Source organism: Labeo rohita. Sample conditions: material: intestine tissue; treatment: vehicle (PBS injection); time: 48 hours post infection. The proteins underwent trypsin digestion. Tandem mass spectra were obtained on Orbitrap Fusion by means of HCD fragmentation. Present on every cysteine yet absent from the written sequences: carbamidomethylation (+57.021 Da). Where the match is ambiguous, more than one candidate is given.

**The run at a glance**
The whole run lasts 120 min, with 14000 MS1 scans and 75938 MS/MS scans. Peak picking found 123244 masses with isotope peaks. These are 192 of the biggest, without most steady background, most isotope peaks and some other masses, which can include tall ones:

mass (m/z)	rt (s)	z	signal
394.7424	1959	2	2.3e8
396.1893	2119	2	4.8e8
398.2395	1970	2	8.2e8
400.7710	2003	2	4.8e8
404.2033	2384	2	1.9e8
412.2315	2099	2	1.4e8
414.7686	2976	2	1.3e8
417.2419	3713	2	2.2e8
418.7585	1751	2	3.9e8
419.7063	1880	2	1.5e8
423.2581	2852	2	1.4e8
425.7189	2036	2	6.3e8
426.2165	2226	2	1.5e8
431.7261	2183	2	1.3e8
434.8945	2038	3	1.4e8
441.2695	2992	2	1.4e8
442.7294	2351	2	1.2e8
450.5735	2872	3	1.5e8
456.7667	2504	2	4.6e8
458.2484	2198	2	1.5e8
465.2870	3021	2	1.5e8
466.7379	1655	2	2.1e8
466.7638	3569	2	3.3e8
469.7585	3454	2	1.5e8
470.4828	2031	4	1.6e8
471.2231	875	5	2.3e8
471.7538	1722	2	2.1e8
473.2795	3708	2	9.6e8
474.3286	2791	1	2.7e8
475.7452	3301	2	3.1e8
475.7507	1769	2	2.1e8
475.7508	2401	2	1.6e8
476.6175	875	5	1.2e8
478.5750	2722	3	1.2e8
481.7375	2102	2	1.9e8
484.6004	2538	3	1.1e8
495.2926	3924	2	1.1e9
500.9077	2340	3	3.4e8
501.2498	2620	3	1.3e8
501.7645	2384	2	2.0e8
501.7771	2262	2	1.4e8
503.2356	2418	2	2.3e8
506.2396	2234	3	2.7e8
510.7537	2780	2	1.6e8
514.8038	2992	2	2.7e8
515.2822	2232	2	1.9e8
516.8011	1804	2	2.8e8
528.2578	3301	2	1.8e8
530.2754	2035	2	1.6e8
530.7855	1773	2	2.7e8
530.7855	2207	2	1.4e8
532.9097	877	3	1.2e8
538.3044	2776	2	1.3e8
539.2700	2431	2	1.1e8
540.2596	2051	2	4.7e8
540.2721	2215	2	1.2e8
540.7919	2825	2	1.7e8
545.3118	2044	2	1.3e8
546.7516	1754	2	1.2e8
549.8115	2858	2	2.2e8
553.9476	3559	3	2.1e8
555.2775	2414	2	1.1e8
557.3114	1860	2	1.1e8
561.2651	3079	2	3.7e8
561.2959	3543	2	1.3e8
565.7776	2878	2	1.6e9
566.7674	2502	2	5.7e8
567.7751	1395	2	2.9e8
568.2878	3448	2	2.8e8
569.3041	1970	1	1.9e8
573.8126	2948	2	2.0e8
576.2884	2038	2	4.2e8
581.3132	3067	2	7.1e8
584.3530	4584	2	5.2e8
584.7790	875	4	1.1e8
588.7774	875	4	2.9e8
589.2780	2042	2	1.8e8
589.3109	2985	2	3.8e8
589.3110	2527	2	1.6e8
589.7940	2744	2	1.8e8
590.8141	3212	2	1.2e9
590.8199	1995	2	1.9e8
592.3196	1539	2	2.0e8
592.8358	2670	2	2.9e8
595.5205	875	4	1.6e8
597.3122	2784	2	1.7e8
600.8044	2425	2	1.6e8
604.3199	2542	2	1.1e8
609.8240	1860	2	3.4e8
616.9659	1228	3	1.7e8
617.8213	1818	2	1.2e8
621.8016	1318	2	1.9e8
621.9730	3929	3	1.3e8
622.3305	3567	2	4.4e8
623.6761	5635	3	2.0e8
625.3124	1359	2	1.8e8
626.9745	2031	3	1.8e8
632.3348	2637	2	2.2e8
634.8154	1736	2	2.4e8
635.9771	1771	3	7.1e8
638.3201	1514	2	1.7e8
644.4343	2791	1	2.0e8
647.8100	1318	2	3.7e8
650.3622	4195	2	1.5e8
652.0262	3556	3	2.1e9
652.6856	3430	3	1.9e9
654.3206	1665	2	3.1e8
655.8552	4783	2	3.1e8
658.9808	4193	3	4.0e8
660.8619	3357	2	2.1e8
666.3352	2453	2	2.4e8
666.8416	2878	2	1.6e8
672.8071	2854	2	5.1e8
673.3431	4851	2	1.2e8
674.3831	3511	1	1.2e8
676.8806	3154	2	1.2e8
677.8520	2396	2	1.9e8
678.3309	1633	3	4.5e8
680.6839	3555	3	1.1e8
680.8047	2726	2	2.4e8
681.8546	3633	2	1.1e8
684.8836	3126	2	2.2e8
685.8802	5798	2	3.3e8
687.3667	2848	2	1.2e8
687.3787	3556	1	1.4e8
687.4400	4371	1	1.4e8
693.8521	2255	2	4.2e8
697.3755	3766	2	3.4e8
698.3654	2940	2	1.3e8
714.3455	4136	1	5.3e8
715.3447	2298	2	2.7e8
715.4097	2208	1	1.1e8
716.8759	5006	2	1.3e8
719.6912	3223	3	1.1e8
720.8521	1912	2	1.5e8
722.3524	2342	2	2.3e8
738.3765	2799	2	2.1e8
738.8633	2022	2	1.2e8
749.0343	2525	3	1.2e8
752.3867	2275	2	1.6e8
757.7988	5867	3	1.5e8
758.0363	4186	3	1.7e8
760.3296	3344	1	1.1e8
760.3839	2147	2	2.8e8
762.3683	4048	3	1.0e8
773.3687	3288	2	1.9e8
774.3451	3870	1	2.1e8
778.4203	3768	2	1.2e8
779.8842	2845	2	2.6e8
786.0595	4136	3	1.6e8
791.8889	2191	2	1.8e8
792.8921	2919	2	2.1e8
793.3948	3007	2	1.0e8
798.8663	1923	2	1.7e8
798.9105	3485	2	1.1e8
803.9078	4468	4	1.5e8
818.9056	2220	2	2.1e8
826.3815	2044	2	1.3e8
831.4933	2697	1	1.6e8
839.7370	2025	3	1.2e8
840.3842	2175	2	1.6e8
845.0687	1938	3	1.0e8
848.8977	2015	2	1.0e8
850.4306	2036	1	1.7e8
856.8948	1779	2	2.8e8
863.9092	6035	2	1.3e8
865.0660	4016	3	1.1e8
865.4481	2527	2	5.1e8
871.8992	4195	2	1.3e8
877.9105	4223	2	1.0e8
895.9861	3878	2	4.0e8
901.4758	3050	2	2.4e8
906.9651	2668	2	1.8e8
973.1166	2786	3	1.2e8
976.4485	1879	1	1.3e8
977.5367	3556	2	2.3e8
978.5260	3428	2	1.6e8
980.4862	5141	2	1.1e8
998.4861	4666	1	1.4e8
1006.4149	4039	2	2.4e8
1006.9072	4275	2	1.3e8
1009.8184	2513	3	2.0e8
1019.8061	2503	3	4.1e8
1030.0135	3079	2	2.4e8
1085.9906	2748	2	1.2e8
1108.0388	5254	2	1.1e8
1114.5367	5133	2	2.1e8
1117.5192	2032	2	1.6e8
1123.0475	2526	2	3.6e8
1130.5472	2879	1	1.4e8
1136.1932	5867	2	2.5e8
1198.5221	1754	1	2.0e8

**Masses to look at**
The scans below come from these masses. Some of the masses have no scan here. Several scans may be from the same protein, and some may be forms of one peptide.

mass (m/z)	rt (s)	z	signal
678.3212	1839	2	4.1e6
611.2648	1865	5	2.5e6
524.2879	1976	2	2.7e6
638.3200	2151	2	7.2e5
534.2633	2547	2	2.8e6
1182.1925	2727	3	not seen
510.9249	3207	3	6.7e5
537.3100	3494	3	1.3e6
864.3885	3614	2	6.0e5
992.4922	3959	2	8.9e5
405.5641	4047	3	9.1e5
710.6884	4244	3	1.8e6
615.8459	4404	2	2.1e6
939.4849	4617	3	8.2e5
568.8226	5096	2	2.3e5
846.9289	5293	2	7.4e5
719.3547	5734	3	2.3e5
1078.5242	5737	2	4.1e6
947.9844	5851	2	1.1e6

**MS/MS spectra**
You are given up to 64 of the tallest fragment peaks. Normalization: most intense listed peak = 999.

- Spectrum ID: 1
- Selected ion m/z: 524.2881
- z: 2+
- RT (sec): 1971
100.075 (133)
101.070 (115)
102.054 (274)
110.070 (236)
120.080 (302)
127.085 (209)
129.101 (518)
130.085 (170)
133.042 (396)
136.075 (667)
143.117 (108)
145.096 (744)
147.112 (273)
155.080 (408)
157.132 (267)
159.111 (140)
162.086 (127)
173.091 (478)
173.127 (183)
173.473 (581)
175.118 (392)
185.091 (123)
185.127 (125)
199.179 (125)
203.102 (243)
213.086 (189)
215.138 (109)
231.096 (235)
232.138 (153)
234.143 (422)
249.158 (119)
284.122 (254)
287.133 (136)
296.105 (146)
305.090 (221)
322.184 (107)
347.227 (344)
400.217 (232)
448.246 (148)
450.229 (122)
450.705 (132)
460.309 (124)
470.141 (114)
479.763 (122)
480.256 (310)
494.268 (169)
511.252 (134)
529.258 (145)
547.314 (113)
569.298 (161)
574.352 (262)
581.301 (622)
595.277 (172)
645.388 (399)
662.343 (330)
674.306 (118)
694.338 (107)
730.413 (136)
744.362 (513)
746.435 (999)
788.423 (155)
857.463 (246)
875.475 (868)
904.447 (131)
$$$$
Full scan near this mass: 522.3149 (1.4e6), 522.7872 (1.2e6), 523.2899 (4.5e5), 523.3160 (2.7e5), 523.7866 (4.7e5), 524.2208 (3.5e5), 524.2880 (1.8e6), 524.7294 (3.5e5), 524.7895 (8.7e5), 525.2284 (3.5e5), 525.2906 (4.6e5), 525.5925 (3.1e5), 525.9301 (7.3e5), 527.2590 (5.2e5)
Identified fragments: y1 +K (147.11) | y2 +S (234.14) | y3 +I (347.23) | y4 +I (460.31) | y5 +N (574.35) | y6 +A (645.39) | y7 +T (746.44) | y8 +E (875.48) | b2 +AT (173.09) | y1-H2O (129.10) | y1-NH3 (130.09) | y8-H2O (857.46) | y9-H2O(2+) (479.76) | y9-NH3(2+) (480.26) | b2-H2O (155.08) | b3-H2O (284.12) | a2 (145.10) | TAN internal (287.13) | TANI internal (400.22) | E immonium (102.05)
Matches:
  ATETANIISK (99%)
Source protein: Serine/threonine-protein phosphatase PGAM5, mitochondrial (H4Q32_003210, A0ABQ8MPZ0)
Probable second peptide in the scan: SGCYSYVGR, charge 2, m/z 524.73; its peaks: y1 (175.12) | y2 (232.14) | b3 (305.09) | y4 (494.27) | y5 (581.30) | y6 (744.36)

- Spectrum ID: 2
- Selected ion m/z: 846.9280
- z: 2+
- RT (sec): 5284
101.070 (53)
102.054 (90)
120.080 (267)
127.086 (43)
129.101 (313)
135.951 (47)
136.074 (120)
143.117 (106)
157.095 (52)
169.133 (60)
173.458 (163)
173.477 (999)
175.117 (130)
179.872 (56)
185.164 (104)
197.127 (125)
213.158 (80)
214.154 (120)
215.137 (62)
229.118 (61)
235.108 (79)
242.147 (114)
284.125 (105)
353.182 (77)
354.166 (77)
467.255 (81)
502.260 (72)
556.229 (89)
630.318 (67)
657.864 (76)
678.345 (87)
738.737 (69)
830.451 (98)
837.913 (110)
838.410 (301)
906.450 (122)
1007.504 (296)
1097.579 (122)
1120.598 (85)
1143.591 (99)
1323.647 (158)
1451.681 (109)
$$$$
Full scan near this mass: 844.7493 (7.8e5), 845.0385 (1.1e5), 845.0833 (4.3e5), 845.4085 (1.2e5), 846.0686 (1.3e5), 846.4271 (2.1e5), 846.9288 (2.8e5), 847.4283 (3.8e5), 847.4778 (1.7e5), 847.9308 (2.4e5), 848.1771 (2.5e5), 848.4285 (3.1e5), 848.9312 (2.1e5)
Identified fragments: y1 +R (175.12) | y5 (678.35) | y7 +DI (906.45) | y8 +T (1007.50) | y9 +I (1120.60) | y12 +ESD (1451.68) | b2 +QL (242.15) | b3-H2O (353.18) | b3-NH3 (354.17) | a1 (101.07) | a2 (214.15) | prec-H2O(2+) (837.91) | prec-NH3(2+) (838.41) | E immonium (102.05) | F immonium (120.08)
Matches:
  QLESDITDINEIFR (90%)
Source protein: Syntaxin-7 (ROHU_016371, A0A498NK30)

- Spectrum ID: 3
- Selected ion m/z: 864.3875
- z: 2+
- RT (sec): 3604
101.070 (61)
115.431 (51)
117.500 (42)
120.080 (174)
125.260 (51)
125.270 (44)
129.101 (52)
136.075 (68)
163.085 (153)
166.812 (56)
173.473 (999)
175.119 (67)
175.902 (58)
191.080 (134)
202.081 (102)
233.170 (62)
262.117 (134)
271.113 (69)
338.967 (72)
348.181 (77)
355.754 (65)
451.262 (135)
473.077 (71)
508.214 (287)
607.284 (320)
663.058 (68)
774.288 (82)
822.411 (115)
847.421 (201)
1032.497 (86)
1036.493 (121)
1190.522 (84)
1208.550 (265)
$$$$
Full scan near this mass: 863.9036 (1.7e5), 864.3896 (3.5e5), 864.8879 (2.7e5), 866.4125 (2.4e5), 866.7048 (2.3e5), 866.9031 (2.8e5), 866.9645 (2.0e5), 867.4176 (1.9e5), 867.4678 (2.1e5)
Identified fragments: nothing assigned
Matches: unassigned

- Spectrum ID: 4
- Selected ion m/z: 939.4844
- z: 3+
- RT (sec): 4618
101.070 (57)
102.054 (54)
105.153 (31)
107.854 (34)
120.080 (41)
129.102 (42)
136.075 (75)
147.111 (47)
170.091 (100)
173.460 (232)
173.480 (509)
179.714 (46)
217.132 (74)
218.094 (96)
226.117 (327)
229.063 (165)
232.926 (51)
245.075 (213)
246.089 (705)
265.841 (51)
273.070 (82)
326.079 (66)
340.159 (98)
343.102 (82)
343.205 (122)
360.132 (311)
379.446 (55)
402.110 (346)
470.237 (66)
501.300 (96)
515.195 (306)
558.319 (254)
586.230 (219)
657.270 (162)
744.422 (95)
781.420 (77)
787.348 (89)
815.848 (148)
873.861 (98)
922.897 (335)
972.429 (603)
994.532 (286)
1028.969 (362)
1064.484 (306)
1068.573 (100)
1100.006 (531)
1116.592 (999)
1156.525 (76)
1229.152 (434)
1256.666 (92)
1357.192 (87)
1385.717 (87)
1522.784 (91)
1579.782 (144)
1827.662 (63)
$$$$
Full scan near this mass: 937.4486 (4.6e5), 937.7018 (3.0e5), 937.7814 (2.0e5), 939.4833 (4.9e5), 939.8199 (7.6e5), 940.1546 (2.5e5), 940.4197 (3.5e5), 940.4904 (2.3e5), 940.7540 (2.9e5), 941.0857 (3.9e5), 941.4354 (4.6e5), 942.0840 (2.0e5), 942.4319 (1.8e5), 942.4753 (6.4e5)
Identified fragments: y1 +K (147.11) | y5 (501.30) | y6 +G (558.32) | y8 +SV (744.42) | y14 (1256.67) | y15 +E (1385.72) | y16 +H (1522.78) | y17 +G (1579.78) | y21(2+) (994.53) | y23(2+) +PF (1116.59) | y25(2+) +PQ (1229.15) | b2 +NM (246.09) | b3 +N (360.13) | y1-H2O (129.10) | b2-NH3 (229.06) | b3-NH3 (343.10) | a2 (218.09) | NPQ internal (340.16) | PQPF internal (470.24) | Q immonium (101.07) | E immonium (102.05) | F immonium (120.08)
Matches:
  NMNPQPFPVVLGHEGAGVVESVGPGVTK (90%)
Source protein: Alcohol dehydrogenase class-3-like isoform X1 (ROHU_023627, A0A498LGP3)

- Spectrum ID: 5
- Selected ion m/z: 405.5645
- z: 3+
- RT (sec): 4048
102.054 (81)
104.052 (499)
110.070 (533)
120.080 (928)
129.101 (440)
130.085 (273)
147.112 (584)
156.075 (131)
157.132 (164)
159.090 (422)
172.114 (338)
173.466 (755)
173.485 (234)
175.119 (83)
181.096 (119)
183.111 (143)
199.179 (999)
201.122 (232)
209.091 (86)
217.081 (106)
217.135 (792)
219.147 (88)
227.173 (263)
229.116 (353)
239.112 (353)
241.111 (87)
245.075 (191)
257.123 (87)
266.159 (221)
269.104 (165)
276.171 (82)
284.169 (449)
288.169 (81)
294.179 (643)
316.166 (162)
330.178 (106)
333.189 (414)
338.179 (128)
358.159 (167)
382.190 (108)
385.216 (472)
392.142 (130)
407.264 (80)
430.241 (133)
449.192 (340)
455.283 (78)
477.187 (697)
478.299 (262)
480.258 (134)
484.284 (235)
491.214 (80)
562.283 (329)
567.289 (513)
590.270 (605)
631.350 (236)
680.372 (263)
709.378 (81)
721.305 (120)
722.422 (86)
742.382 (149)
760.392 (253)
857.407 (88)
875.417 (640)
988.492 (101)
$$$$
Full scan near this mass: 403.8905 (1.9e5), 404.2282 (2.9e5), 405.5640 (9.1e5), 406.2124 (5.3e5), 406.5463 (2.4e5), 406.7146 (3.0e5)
Identified fragments: y1 +K (147.11) | y2 +H (284.17) | y3 +T (385.22) | y4 +V (484.28) | y5 +F (631.35) | y6 +E (760.39) | y7 +D (875.42) | y8 +L (988.49) | b2 +LL (227.17) | b4 +LD (455.28) | y1-H2O (129.10) | y1-NH3 (130.09) | y2-H2O (266.16) | y6-H2O (742.38) | y7-H2O (857.41) | a2 (199.18) | VTH internal (338.18) | LDE internal (358.16) | DEF internal (392.14) | E immonium (102.05) | H immonium (110.07) | F immonium (120.08)
Matches:
  LLLDEFVTHK (99%)
Source protein: Alcohol dehydrogenase class-3-like isoform X1 (ROHU_023627, A0A498LGP3)

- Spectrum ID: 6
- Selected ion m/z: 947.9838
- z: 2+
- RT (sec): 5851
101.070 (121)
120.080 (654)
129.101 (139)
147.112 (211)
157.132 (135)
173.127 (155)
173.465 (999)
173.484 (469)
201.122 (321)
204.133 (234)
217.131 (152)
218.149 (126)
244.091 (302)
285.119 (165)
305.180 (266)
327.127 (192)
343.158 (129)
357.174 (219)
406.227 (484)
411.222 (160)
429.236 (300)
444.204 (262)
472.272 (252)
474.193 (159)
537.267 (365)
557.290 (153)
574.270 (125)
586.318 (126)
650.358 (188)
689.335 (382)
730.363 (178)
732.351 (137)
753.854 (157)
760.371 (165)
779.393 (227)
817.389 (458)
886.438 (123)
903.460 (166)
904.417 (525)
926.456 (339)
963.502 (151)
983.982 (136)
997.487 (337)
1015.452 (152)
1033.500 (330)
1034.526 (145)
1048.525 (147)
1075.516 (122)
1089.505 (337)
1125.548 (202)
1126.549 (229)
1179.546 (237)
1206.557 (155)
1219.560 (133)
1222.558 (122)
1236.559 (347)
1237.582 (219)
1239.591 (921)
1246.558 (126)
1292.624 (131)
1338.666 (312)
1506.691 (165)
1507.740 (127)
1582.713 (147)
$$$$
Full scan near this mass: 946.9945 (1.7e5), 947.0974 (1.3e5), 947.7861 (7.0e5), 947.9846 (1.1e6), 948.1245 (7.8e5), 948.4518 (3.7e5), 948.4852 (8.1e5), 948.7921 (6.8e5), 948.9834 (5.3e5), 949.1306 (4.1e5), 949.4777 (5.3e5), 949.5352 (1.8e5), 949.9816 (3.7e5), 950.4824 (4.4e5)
Identified fragments: y1 +K (147.11) | y2 +G (204.13) | y3 +T (305.18) | y4 +T (406.23) | y5 +M (537.27) | y6 +L (650.36) | y7 +E (779.39) | y8 +F (926.46) | y9 +A (997.49) | y10 +Q (1125.55) | y11 +N (1239.59) | y12 +V (1338.67) | b2 +LS (201.12) | b4 +LD (429.24) | b5 +Q (557.29) | y1-H2O (129.10) | y11-NH3 (1222.56) | b4-H2O (411.22) | a2 (173.13) | DQV internal (343.16) | LDQ internal (357.17) | SLDQ internal (444.20) | Q immonium (101.07) | F immonium (120.08) | y10 13C (1126.55)
Matches:
  LSLDQVNQAFELMTTGK (99%)
Source protein: Alcohol dehydrogenase class-3-like isoform X1 (ROHU_023627, A0A498LGP3)

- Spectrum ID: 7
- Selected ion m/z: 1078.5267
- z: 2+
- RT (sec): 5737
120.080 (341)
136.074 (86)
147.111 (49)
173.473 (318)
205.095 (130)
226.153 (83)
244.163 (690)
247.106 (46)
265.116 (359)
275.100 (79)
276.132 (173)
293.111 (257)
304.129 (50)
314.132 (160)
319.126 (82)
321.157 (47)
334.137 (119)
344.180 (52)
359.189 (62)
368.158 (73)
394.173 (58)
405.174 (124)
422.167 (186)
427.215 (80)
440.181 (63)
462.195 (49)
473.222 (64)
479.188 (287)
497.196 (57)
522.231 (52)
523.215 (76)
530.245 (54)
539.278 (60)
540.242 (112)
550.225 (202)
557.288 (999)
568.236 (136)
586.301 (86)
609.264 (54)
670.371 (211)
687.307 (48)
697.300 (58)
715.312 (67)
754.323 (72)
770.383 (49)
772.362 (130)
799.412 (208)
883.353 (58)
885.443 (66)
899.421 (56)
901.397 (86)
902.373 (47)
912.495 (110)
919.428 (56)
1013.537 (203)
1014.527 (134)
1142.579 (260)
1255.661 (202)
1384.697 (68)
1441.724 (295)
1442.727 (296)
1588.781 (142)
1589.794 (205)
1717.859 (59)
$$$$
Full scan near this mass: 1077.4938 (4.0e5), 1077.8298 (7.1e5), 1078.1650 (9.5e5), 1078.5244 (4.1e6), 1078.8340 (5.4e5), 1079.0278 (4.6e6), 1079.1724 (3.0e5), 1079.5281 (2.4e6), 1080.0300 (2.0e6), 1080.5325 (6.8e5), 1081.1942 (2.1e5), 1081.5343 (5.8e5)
Identified fragments: y1 +K (147.11) | y2 +P (244.16) | y3 +D (359.19) | y5 +PT (557.29) | y6 +L (670.37) | y7 +E (799.41) | y8 +I (912.50) | y9 +T (1013.54) | y10 +E (1142.58) | y11 +I (1255.66) | y12 +E (1384.70) | y13 +G (1441.72) | y14 +F (1588.78) | b2 +EY (293.11) | b3 +F (440.18) | b4 +G (497.20) | b5 +A (568.24) | b6 +F (715.31) | y2-H2O (226.15) | y5-H2O (539.28) | b2-H2O (275.10) | b3-H2O (422.17) | b4-H2O (479.19) | b5-H2O (550.23) | b6-H2O (697.30) | b7-H2O (754.32) | b8-H2O (883.35) | a2 (265.12) | a5 (540.24) | a6 (687.31) | FG internal (205.10) | FGA internal (276.13) | PTD internal (314.13) | FGE internal (334.14) | IET internal (344.18) | YFG internal (368.16) | AFGE internal (405.17) | LPTD internal (427.22) | EIET internal (473.22) | F immonium (120.08) | Y immonium (136.07) | y13 13C (1442.73) | y14 13C (1589.79)
Matches:
  EYFGAFGEIETIELPTDPK (99%)
Source protein: a variant or close relative of Heterogeneous nuclear ribonucleoprotein A/B (H4Q32_021137, A0ABQ8M2D0)

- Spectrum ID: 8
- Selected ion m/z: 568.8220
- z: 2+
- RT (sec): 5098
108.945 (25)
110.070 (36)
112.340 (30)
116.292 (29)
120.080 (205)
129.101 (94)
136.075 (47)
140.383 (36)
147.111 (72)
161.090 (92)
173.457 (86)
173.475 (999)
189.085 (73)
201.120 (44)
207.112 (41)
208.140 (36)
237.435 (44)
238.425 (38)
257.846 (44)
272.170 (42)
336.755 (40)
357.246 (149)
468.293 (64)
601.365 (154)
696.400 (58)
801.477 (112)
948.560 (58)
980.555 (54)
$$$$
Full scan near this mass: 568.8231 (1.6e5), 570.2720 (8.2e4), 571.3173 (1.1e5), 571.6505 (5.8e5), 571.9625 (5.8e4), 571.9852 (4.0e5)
Identified fragments: y1 +K (147.11) | y3 +PL (357.25) | y5 +PF (601.37) | y7 +SL (801.48) | b2 +TS (189.09) | y1-H2O (129.10) | a2 (161.09) | F immonium (120.08)
Matches:
  TSFSLPFPLK (99%)
Source protein: Cytokine receptor common subunit gamma-like protein (ROHU_015967, A0A498NMA5)

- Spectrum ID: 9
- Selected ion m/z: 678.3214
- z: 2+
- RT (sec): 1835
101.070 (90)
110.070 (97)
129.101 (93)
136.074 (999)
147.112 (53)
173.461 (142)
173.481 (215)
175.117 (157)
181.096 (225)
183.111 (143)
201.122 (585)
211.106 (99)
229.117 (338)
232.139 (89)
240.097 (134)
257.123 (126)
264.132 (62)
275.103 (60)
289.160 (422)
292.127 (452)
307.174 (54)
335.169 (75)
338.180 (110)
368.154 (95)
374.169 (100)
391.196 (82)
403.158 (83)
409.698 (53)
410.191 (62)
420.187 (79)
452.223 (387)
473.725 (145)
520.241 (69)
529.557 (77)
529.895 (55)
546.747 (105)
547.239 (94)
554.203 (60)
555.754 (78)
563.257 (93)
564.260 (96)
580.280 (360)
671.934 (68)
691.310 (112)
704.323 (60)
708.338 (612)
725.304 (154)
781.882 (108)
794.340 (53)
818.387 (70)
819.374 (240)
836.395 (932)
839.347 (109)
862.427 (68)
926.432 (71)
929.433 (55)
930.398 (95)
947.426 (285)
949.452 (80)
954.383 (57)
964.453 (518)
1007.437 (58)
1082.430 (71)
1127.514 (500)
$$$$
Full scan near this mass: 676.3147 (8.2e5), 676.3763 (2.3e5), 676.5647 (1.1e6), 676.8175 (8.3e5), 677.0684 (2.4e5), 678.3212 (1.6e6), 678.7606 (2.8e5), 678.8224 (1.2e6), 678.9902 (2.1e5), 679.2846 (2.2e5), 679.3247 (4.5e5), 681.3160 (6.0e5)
Identified fragments: y1 +R (175.12) | y2 +G (232.14) | y3 +G (289.16) | y4 +Y (452.22) | y5 +Q (580.28) | y6 +Q (708.34) | y7 +Q (836.40) | y8 +Q (964.45) | y9 +Y (1127.51) | y9(2+) (564.26) | b2 +EV (229.12) | b4 +YQ (520.24) | y5-NH3 (563.26) | y6-NH3 (691.31) | y7-NH3 (819.37) | y7-NH3(2+) (410.19) | y8-NH3 (947.43) | b2-H2O (211.11) | b3-H2O (374.17) | a2 (201.12) | QQ internal (257.12) | YQ-CO internal (264.13) | YQ internal (292.13) | VYQ internal (391.20) | YQQ internal (420.19) | Q immonium (101.07) | Y immonium (136.07)
Matches:
  EVYQQQQYGGR (99%)
Source protein: Heterogeneous nuclear ribonucleoprotein A/B (H4Q32_021137, A0ABQ8M2D0)

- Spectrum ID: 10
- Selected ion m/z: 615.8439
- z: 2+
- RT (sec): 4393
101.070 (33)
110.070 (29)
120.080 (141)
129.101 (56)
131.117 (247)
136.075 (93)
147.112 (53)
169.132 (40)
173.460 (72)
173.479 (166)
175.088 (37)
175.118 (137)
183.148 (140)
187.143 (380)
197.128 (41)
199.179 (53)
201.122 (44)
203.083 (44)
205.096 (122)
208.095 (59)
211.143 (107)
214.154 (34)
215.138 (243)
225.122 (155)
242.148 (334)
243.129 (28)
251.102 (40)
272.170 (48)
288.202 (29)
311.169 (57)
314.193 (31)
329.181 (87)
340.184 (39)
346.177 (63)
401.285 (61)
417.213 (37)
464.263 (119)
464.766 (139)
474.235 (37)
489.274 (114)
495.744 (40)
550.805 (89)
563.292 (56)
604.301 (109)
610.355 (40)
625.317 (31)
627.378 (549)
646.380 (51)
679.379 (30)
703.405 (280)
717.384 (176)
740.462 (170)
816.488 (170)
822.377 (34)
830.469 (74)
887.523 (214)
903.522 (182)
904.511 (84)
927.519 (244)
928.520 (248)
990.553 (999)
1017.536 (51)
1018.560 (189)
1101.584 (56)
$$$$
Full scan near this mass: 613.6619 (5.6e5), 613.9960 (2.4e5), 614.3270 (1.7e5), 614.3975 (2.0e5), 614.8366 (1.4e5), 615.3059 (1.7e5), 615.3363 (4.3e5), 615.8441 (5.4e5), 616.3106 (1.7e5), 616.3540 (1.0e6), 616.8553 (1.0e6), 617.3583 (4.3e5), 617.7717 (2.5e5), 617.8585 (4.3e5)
Identified fragments: y1 +R (175.12) | y5 (489.27) | y6 +D (604.30) | y7 +I (717.38) | y8 +L (830.47) | y9 +P (927.52) | y9(2+) (464.26) | b2 +FG (205.10) | b6 (627.38) | F immonium (120.08) | y9(2+) 13C (464.77) | y9 13C (928.52)
Matches:
  FGVPLIDGGTVR (99%)
Source protein: Bone morphogenetic 7-like isoform X1 (ROHU_017680, A0A498NBG7)

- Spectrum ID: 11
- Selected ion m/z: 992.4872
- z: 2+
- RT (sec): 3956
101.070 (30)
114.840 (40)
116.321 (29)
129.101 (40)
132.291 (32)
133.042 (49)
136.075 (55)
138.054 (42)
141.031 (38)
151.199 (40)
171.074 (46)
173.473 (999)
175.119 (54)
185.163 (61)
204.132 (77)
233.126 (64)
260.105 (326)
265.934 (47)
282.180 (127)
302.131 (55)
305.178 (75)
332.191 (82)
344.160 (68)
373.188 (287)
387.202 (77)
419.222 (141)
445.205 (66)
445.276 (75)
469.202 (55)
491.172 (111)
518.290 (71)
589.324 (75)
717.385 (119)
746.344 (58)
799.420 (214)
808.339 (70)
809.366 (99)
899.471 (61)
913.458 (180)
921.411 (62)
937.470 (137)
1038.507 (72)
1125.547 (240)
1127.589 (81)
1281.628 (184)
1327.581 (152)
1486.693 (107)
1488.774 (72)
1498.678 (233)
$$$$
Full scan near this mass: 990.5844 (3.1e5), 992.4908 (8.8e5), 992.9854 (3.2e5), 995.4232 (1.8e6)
Identified fragments: y2 +GK (204.13) | y3 +T (305.18) | y4 +N (419.22) | y5 +V (518.29) | y6 +A (589.32) | y8 +GA (717.39) | y10 +GY (937.47) | y11 +T (1038.51) | y12 +S (1125.55) | y14 +GV (1281.63) | y16 +GC (1498.68) | b2 +VC (260.11) | b3 +L (373.19) | y1-H2O (129.10) | CLL internal (387.20) | C(cam) immonium (133.04) | Y immonium (136.08)
Matches:
  VCLLGCGVSTGYGAAVNTGK (99%)
Source protein: Alcohol dehydrogenase class-3-like isoform X1 (ROHU_023627, A0A498LGP3)

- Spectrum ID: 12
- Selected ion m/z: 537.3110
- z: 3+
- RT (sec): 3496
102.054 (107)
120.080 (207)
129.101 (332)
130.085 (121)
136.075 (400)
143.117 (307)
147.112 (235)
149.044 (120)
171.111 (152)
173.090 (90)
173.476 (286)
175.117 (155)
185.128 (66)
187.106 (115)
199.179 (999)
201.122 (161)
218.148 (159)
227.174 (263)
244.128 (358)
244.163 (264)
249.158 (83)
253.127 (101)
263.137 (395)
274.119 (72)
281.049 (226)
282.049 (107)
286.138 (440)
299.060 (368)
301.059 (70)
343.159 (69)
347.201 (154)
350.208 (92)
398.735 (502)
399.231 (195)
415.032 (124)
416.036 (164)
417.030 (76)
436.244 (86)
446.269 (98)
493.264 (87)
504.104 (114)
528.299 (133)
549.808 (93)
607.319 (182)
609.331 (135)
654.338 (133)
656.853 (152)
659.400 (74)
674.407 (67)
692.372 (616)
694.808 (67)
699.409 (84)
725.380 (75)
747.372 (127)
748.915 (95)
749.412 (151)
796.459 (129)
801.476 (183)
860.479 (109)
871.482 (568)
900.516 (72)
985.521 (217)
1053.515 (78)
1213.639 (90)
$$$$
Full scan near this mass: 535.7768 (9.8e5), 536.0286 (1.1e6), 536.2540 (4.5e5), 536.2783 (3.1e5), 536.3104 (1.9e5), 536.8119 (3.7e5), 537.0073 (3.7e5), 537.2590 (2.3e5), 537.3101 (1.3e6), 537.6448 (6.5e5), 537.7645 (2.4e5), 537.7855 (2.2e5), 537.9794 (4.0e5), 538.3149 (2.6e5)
Identified fragments: y1 +K (147.11) | y2 +A (218.15) | y6 (659.40) | y8 +PD (871.48) | y8(2+) (436.24) | y9 +N (985.52) | y9(2+) (493.26) | y10(2+) +L (549.81) | y11 +D (1213.64) | y11(2+) (607.32) | y12(2+) +V (656.85) | y13(2+) +A (692.37) | y14(2+) +I (748.92) | b2 +II (227.17) | y1-H2O (129.10) | y1-NH3 (130.09) | y2-NH3 (201.12) | a2 (199.18) | DLN internal (343.16) | PDKAEI internal (654.34) | E immonium (102.05) | y14(2+) 13C (749.41)
Matches:
  IIAVDLNPDKAEIAK (99%)
Source protein: Alcohol dehydrogenase class-3-like isoform X1 (ROHU_023627, A0A498LGP3)
Probable second peptide in the scan: VADPDHDHTGFLTEYVATR, charge 4, m/z 536.76; its peaks: b2 (171.11) | y1 (175.12) | b3 (286.14) | y3 (347.20) | y4 (446.27) | y5 (609.33)

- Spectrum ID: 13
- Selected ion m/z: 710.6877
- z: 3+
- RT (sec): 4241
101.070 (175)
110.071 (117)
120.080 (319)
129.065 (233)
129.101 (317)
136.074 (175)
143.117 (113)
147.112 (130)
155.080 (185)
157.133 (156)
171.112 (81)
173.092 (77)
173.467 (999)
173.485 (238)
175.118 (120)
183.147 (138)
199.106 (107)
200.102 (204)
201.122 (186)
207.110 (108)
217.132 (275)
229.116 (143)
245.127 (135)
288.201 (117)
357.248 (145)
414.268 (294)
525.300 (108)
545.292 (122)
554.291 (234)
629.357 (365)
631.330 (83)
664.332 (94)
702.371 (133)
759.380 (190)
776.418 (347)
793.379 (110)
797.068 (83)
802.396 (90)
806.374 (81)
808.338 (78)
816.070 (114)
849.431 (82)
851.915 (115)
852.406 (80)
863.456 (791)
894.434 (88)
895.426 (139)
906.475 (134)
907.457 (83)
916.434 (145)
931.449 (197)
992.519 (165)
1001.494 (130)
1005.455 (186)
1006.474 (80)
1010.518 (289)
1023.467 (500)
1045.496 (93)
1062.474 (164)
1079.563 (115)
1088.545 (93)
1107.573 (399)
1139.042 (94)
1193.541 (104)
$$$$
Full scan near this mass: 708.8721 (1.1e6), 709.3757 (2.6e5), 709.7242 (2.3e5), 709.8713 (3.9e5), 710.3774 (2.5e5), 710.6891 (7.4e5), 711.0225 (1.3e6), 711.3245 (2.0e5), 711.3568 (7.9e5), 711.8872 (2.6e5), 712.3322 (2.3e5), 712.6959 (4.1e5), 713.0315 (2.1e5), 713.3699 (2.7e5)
Identified fragments: y1 +K (147.11) | y3 +PL (357.25) | y4 +G (414.27) | y6 +SQ (629.36) | y7 +F (776.42) | y8 +S (863.46) | y9 +F (1010.52) | y10 +P (1107.57) | y10(2+) (554.29) | y15(2+) (851.92) | y18(2+) +ALD (1001.49) | b2 +GA (129.07) | b3 +A (200.10) | b7 (664.33) | b8 +E (793.38) | b9 +T (894.43) | b10 +E (1023.47) | y1-H2O (129.10) | y5-NH3 (525.30) | y9-H2O (992.52) | y10-H2O(2+) (545.29) | b10-H2O (1005.46) | a2 (101.07) | GP internal (155.08) | LD-CO internal (201.12) | PF-CO internal (217.13) | LD internal (229.12) | PF internal (245.13) | H immonium (110.07) | F immonium (120.08)
Matches:
  GAALDVHETEPFSFSQGPLK (99%)
Source protein: C-terminal-binding protein 1 (H4Q32_021280, A0ABQ8M2R2)

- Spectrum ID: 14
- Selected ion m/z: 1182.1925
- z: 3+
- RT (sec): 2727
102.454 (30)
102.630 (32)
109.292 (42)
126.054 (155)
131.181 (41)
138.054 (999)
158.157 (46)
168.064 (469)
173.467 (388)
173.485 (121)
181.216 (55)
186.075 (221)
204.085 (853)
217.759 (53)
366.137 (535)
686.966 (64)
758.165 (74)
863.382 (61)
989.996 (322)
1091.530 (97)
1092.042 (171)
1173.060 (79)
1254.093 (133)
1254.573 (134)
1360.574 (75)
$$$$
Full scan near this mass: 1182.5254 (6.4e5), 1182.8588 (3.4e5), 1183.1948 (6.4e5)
Identified fragments: nothing assigned
Matches: no reliable match

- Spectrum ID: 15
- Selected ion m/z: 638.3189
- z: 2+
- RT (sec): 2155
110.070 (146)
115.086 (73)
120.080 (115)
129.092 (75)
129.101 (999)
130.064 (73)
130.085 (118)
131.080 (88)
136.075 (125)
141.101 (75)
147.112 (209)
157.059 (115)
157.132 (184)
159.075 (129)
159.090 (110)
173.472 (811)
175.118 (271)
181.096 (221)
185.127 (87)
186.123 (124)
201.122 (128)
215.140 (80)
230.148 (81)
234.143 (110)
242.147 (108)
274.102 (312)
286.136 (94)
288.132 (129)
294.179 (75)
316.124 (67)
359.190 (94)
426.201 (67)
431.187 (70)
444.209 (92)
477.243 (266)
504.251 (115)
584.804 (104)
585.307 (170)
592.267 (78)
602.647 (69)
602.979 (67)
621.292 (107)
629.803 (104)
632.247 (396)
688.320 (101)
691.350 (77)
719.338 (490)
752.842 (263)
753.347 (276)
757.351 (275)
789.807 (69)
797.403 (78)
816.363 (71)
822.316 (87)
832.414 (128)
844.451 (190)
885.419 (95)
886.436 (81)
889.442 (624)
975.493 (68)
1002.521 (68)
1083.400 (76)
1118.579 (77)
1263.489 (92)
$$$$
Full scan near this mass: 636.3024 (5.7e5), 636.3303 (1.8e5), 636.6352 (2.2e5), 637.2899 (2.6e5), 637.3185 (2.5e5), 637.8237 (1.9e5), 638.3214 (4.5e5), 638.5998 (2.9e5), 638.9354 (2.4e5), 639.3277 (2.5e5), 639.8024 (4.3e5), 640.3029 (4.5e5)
Identified fragments: y1 +R (175.12) | y5 (504.25) | y7 +SQ (719.34) | y8 +L (832.41) | y9 +G (889.44) | y10 +L (1002.52) | b2 +SA (159.08) | b3 +D (274.10) | b5 +LG (444.21) | b5-H2O (426.20) | a2 (131.08) | prec-NH3(2+) (629.80) | DLG internal (286.14)
Matches:
  SADLGLSQSGGQR (99%)
Source protein: SLIT-ROBO Rho GTPase-activating 3-like isoform X1 (ROHU_022943, A0A498N466)

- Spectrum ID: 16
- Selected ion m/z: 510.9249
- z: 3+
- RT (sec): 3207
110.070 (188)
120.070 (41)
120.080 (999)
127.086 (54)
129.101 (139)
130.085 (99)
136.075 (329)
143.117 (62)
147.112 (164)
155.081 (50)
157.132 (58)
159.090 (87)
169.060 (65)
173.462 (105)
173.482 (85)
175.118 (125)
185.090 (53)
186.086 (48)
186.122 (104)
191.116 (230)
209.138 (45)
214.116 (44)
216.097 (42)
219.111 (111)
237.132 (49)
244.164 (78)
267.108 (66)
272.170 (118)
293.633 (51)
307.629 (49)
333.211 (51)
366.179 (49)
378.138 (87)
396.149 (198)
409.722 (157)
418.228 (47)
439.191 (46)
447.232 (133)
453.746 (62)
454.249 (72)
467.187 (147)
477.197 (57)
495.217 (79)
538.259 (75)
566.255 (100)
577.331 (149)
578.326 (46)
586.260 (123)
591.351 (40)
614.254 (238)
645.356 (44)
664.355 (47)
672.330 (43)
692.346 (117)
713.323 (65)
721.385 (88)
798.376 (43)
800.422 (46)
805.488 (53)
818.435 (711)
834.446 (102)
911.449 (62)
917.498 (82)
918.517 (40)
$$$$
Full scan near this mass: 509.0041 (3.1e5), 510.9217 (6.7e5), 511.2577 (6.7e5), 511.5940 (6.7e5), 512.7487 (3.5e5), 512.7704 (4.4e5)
Identified fragments: y1 +K (147.11) | y2 +P (244.16) | y7 (818.44) | y7(2+) (409.72) | y8 +V (917.50) | b5 (614.25) | b6 +V (713.32) | y1-H2O (129.10) | y1-NH3 (130.09) | y7-H2O (800.42) | y12-H2O(2+) (692.35) | a5 (586.26) | F immonium (120.08)
Matches:
  EPNLCVLFGQEPK (90%)
Source protein: Gypsy retrotransposon integrase-like protein 1 (H4Q32_025503, A0ABQ8KZW2)

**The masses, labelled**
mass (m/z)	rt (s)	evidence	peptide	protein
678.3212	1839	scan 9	EVYQQQQYGGR	Heterogeneous nuclear ribonucleoprotein A/B (A0ABQ8M2D0)
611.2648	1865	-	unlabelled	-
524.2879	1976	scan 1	ATETANIISK	Serine/threonine-protein phosphatase PGAM5, mitochondrial (A0ABQ8MPZ0)
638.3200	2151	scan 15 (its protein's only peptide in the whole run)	SADLGLSQSGGQR	SLIT-ROBO Rho GTPase-activating 3-like isoform X1 (A0A498N466) (rests on one peptide)
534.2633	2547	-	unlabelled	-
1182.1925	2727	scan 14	unlabelled	-
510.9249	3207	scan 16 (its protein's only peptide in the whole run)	EPNLCVLFGQEPK	Gypsy retrotransposon integrase-like protein 1 (A0ABQ8KZW2) (rests on one peptide)
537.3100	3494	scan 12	IIAVDLNPDKAEIAK	Alcohol dehydrogenase class-3-like isoform X1 (A0A498LGP3)
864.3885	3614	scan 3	unlabelled	-
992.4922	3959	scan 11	VCLLGCGVSTGYGAAVNTGK	Alcohol dehydrogenase class-3-like isoform X1 (A0A498LGP3)
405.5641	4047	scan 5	LLLDEFVTHK	Alcohol dehydrogenase class-3-like isoform X1 (A0A498LGP3)
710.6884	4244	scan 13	GAALDVHETEPFSFSQGPLK	C-terminal-binding protein 1 (A0ABQ8M2R2)
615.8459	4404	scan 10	FGVPLIDGGTVR	Bone morphogenetic 7-like isoform X1 (A0A498NBG7)
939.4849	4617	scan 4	NMNPQPFPVVLGHEGAGVVESVGPGVTK	Alcohol dehydrogenase class-3-like isoform X1 (A0A498LGP3)
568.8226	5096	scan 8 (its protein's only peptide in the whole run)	TSFSLPFPLK	Cytokine receptor common subunit gamma-like protein (A0A498NMA5) (rests on one peptide)
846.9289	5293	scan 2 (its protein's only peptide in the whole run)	QLESDITDINEIFR	Syntaxin-7 (A0A498NK30) (rests on one peptide)
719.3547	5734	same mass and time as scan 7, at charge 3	EYFGAFGEIETIELPTDPK	a variant or close relative of Heterogeneous nuclear ribonucleoprotein A/B (A0ABQ8M2D0)
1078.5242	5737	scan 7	EYFGAFGEIETIELPTDPK	a variant or close relative of Heterogeneous nuclear ribonucleoprotein A/B (A0ABQ8M2D0)
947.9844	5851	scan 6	LSLDQVNQAFELMTTGK	Alcohol dehydrogenase class-3-like isoform X1 (A0A498LGP3)

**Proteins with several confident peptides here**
- Scans 4, 5, 6, 11 and 12: 5 peptides of Alcohol dehydrogenase class-3-like isoform X1 (ROHU_023627, A0A498LGP3). These scans cover residues 411-438, 525-544, 575-589 and 695-721 of its 729 residues.
- Scans 7 and 9: 2 peptides of Heterogeneous nuclear ribonucleoprotein A/B (H4Q32_021137, A0ABQ8M2D0) or of its close relatives.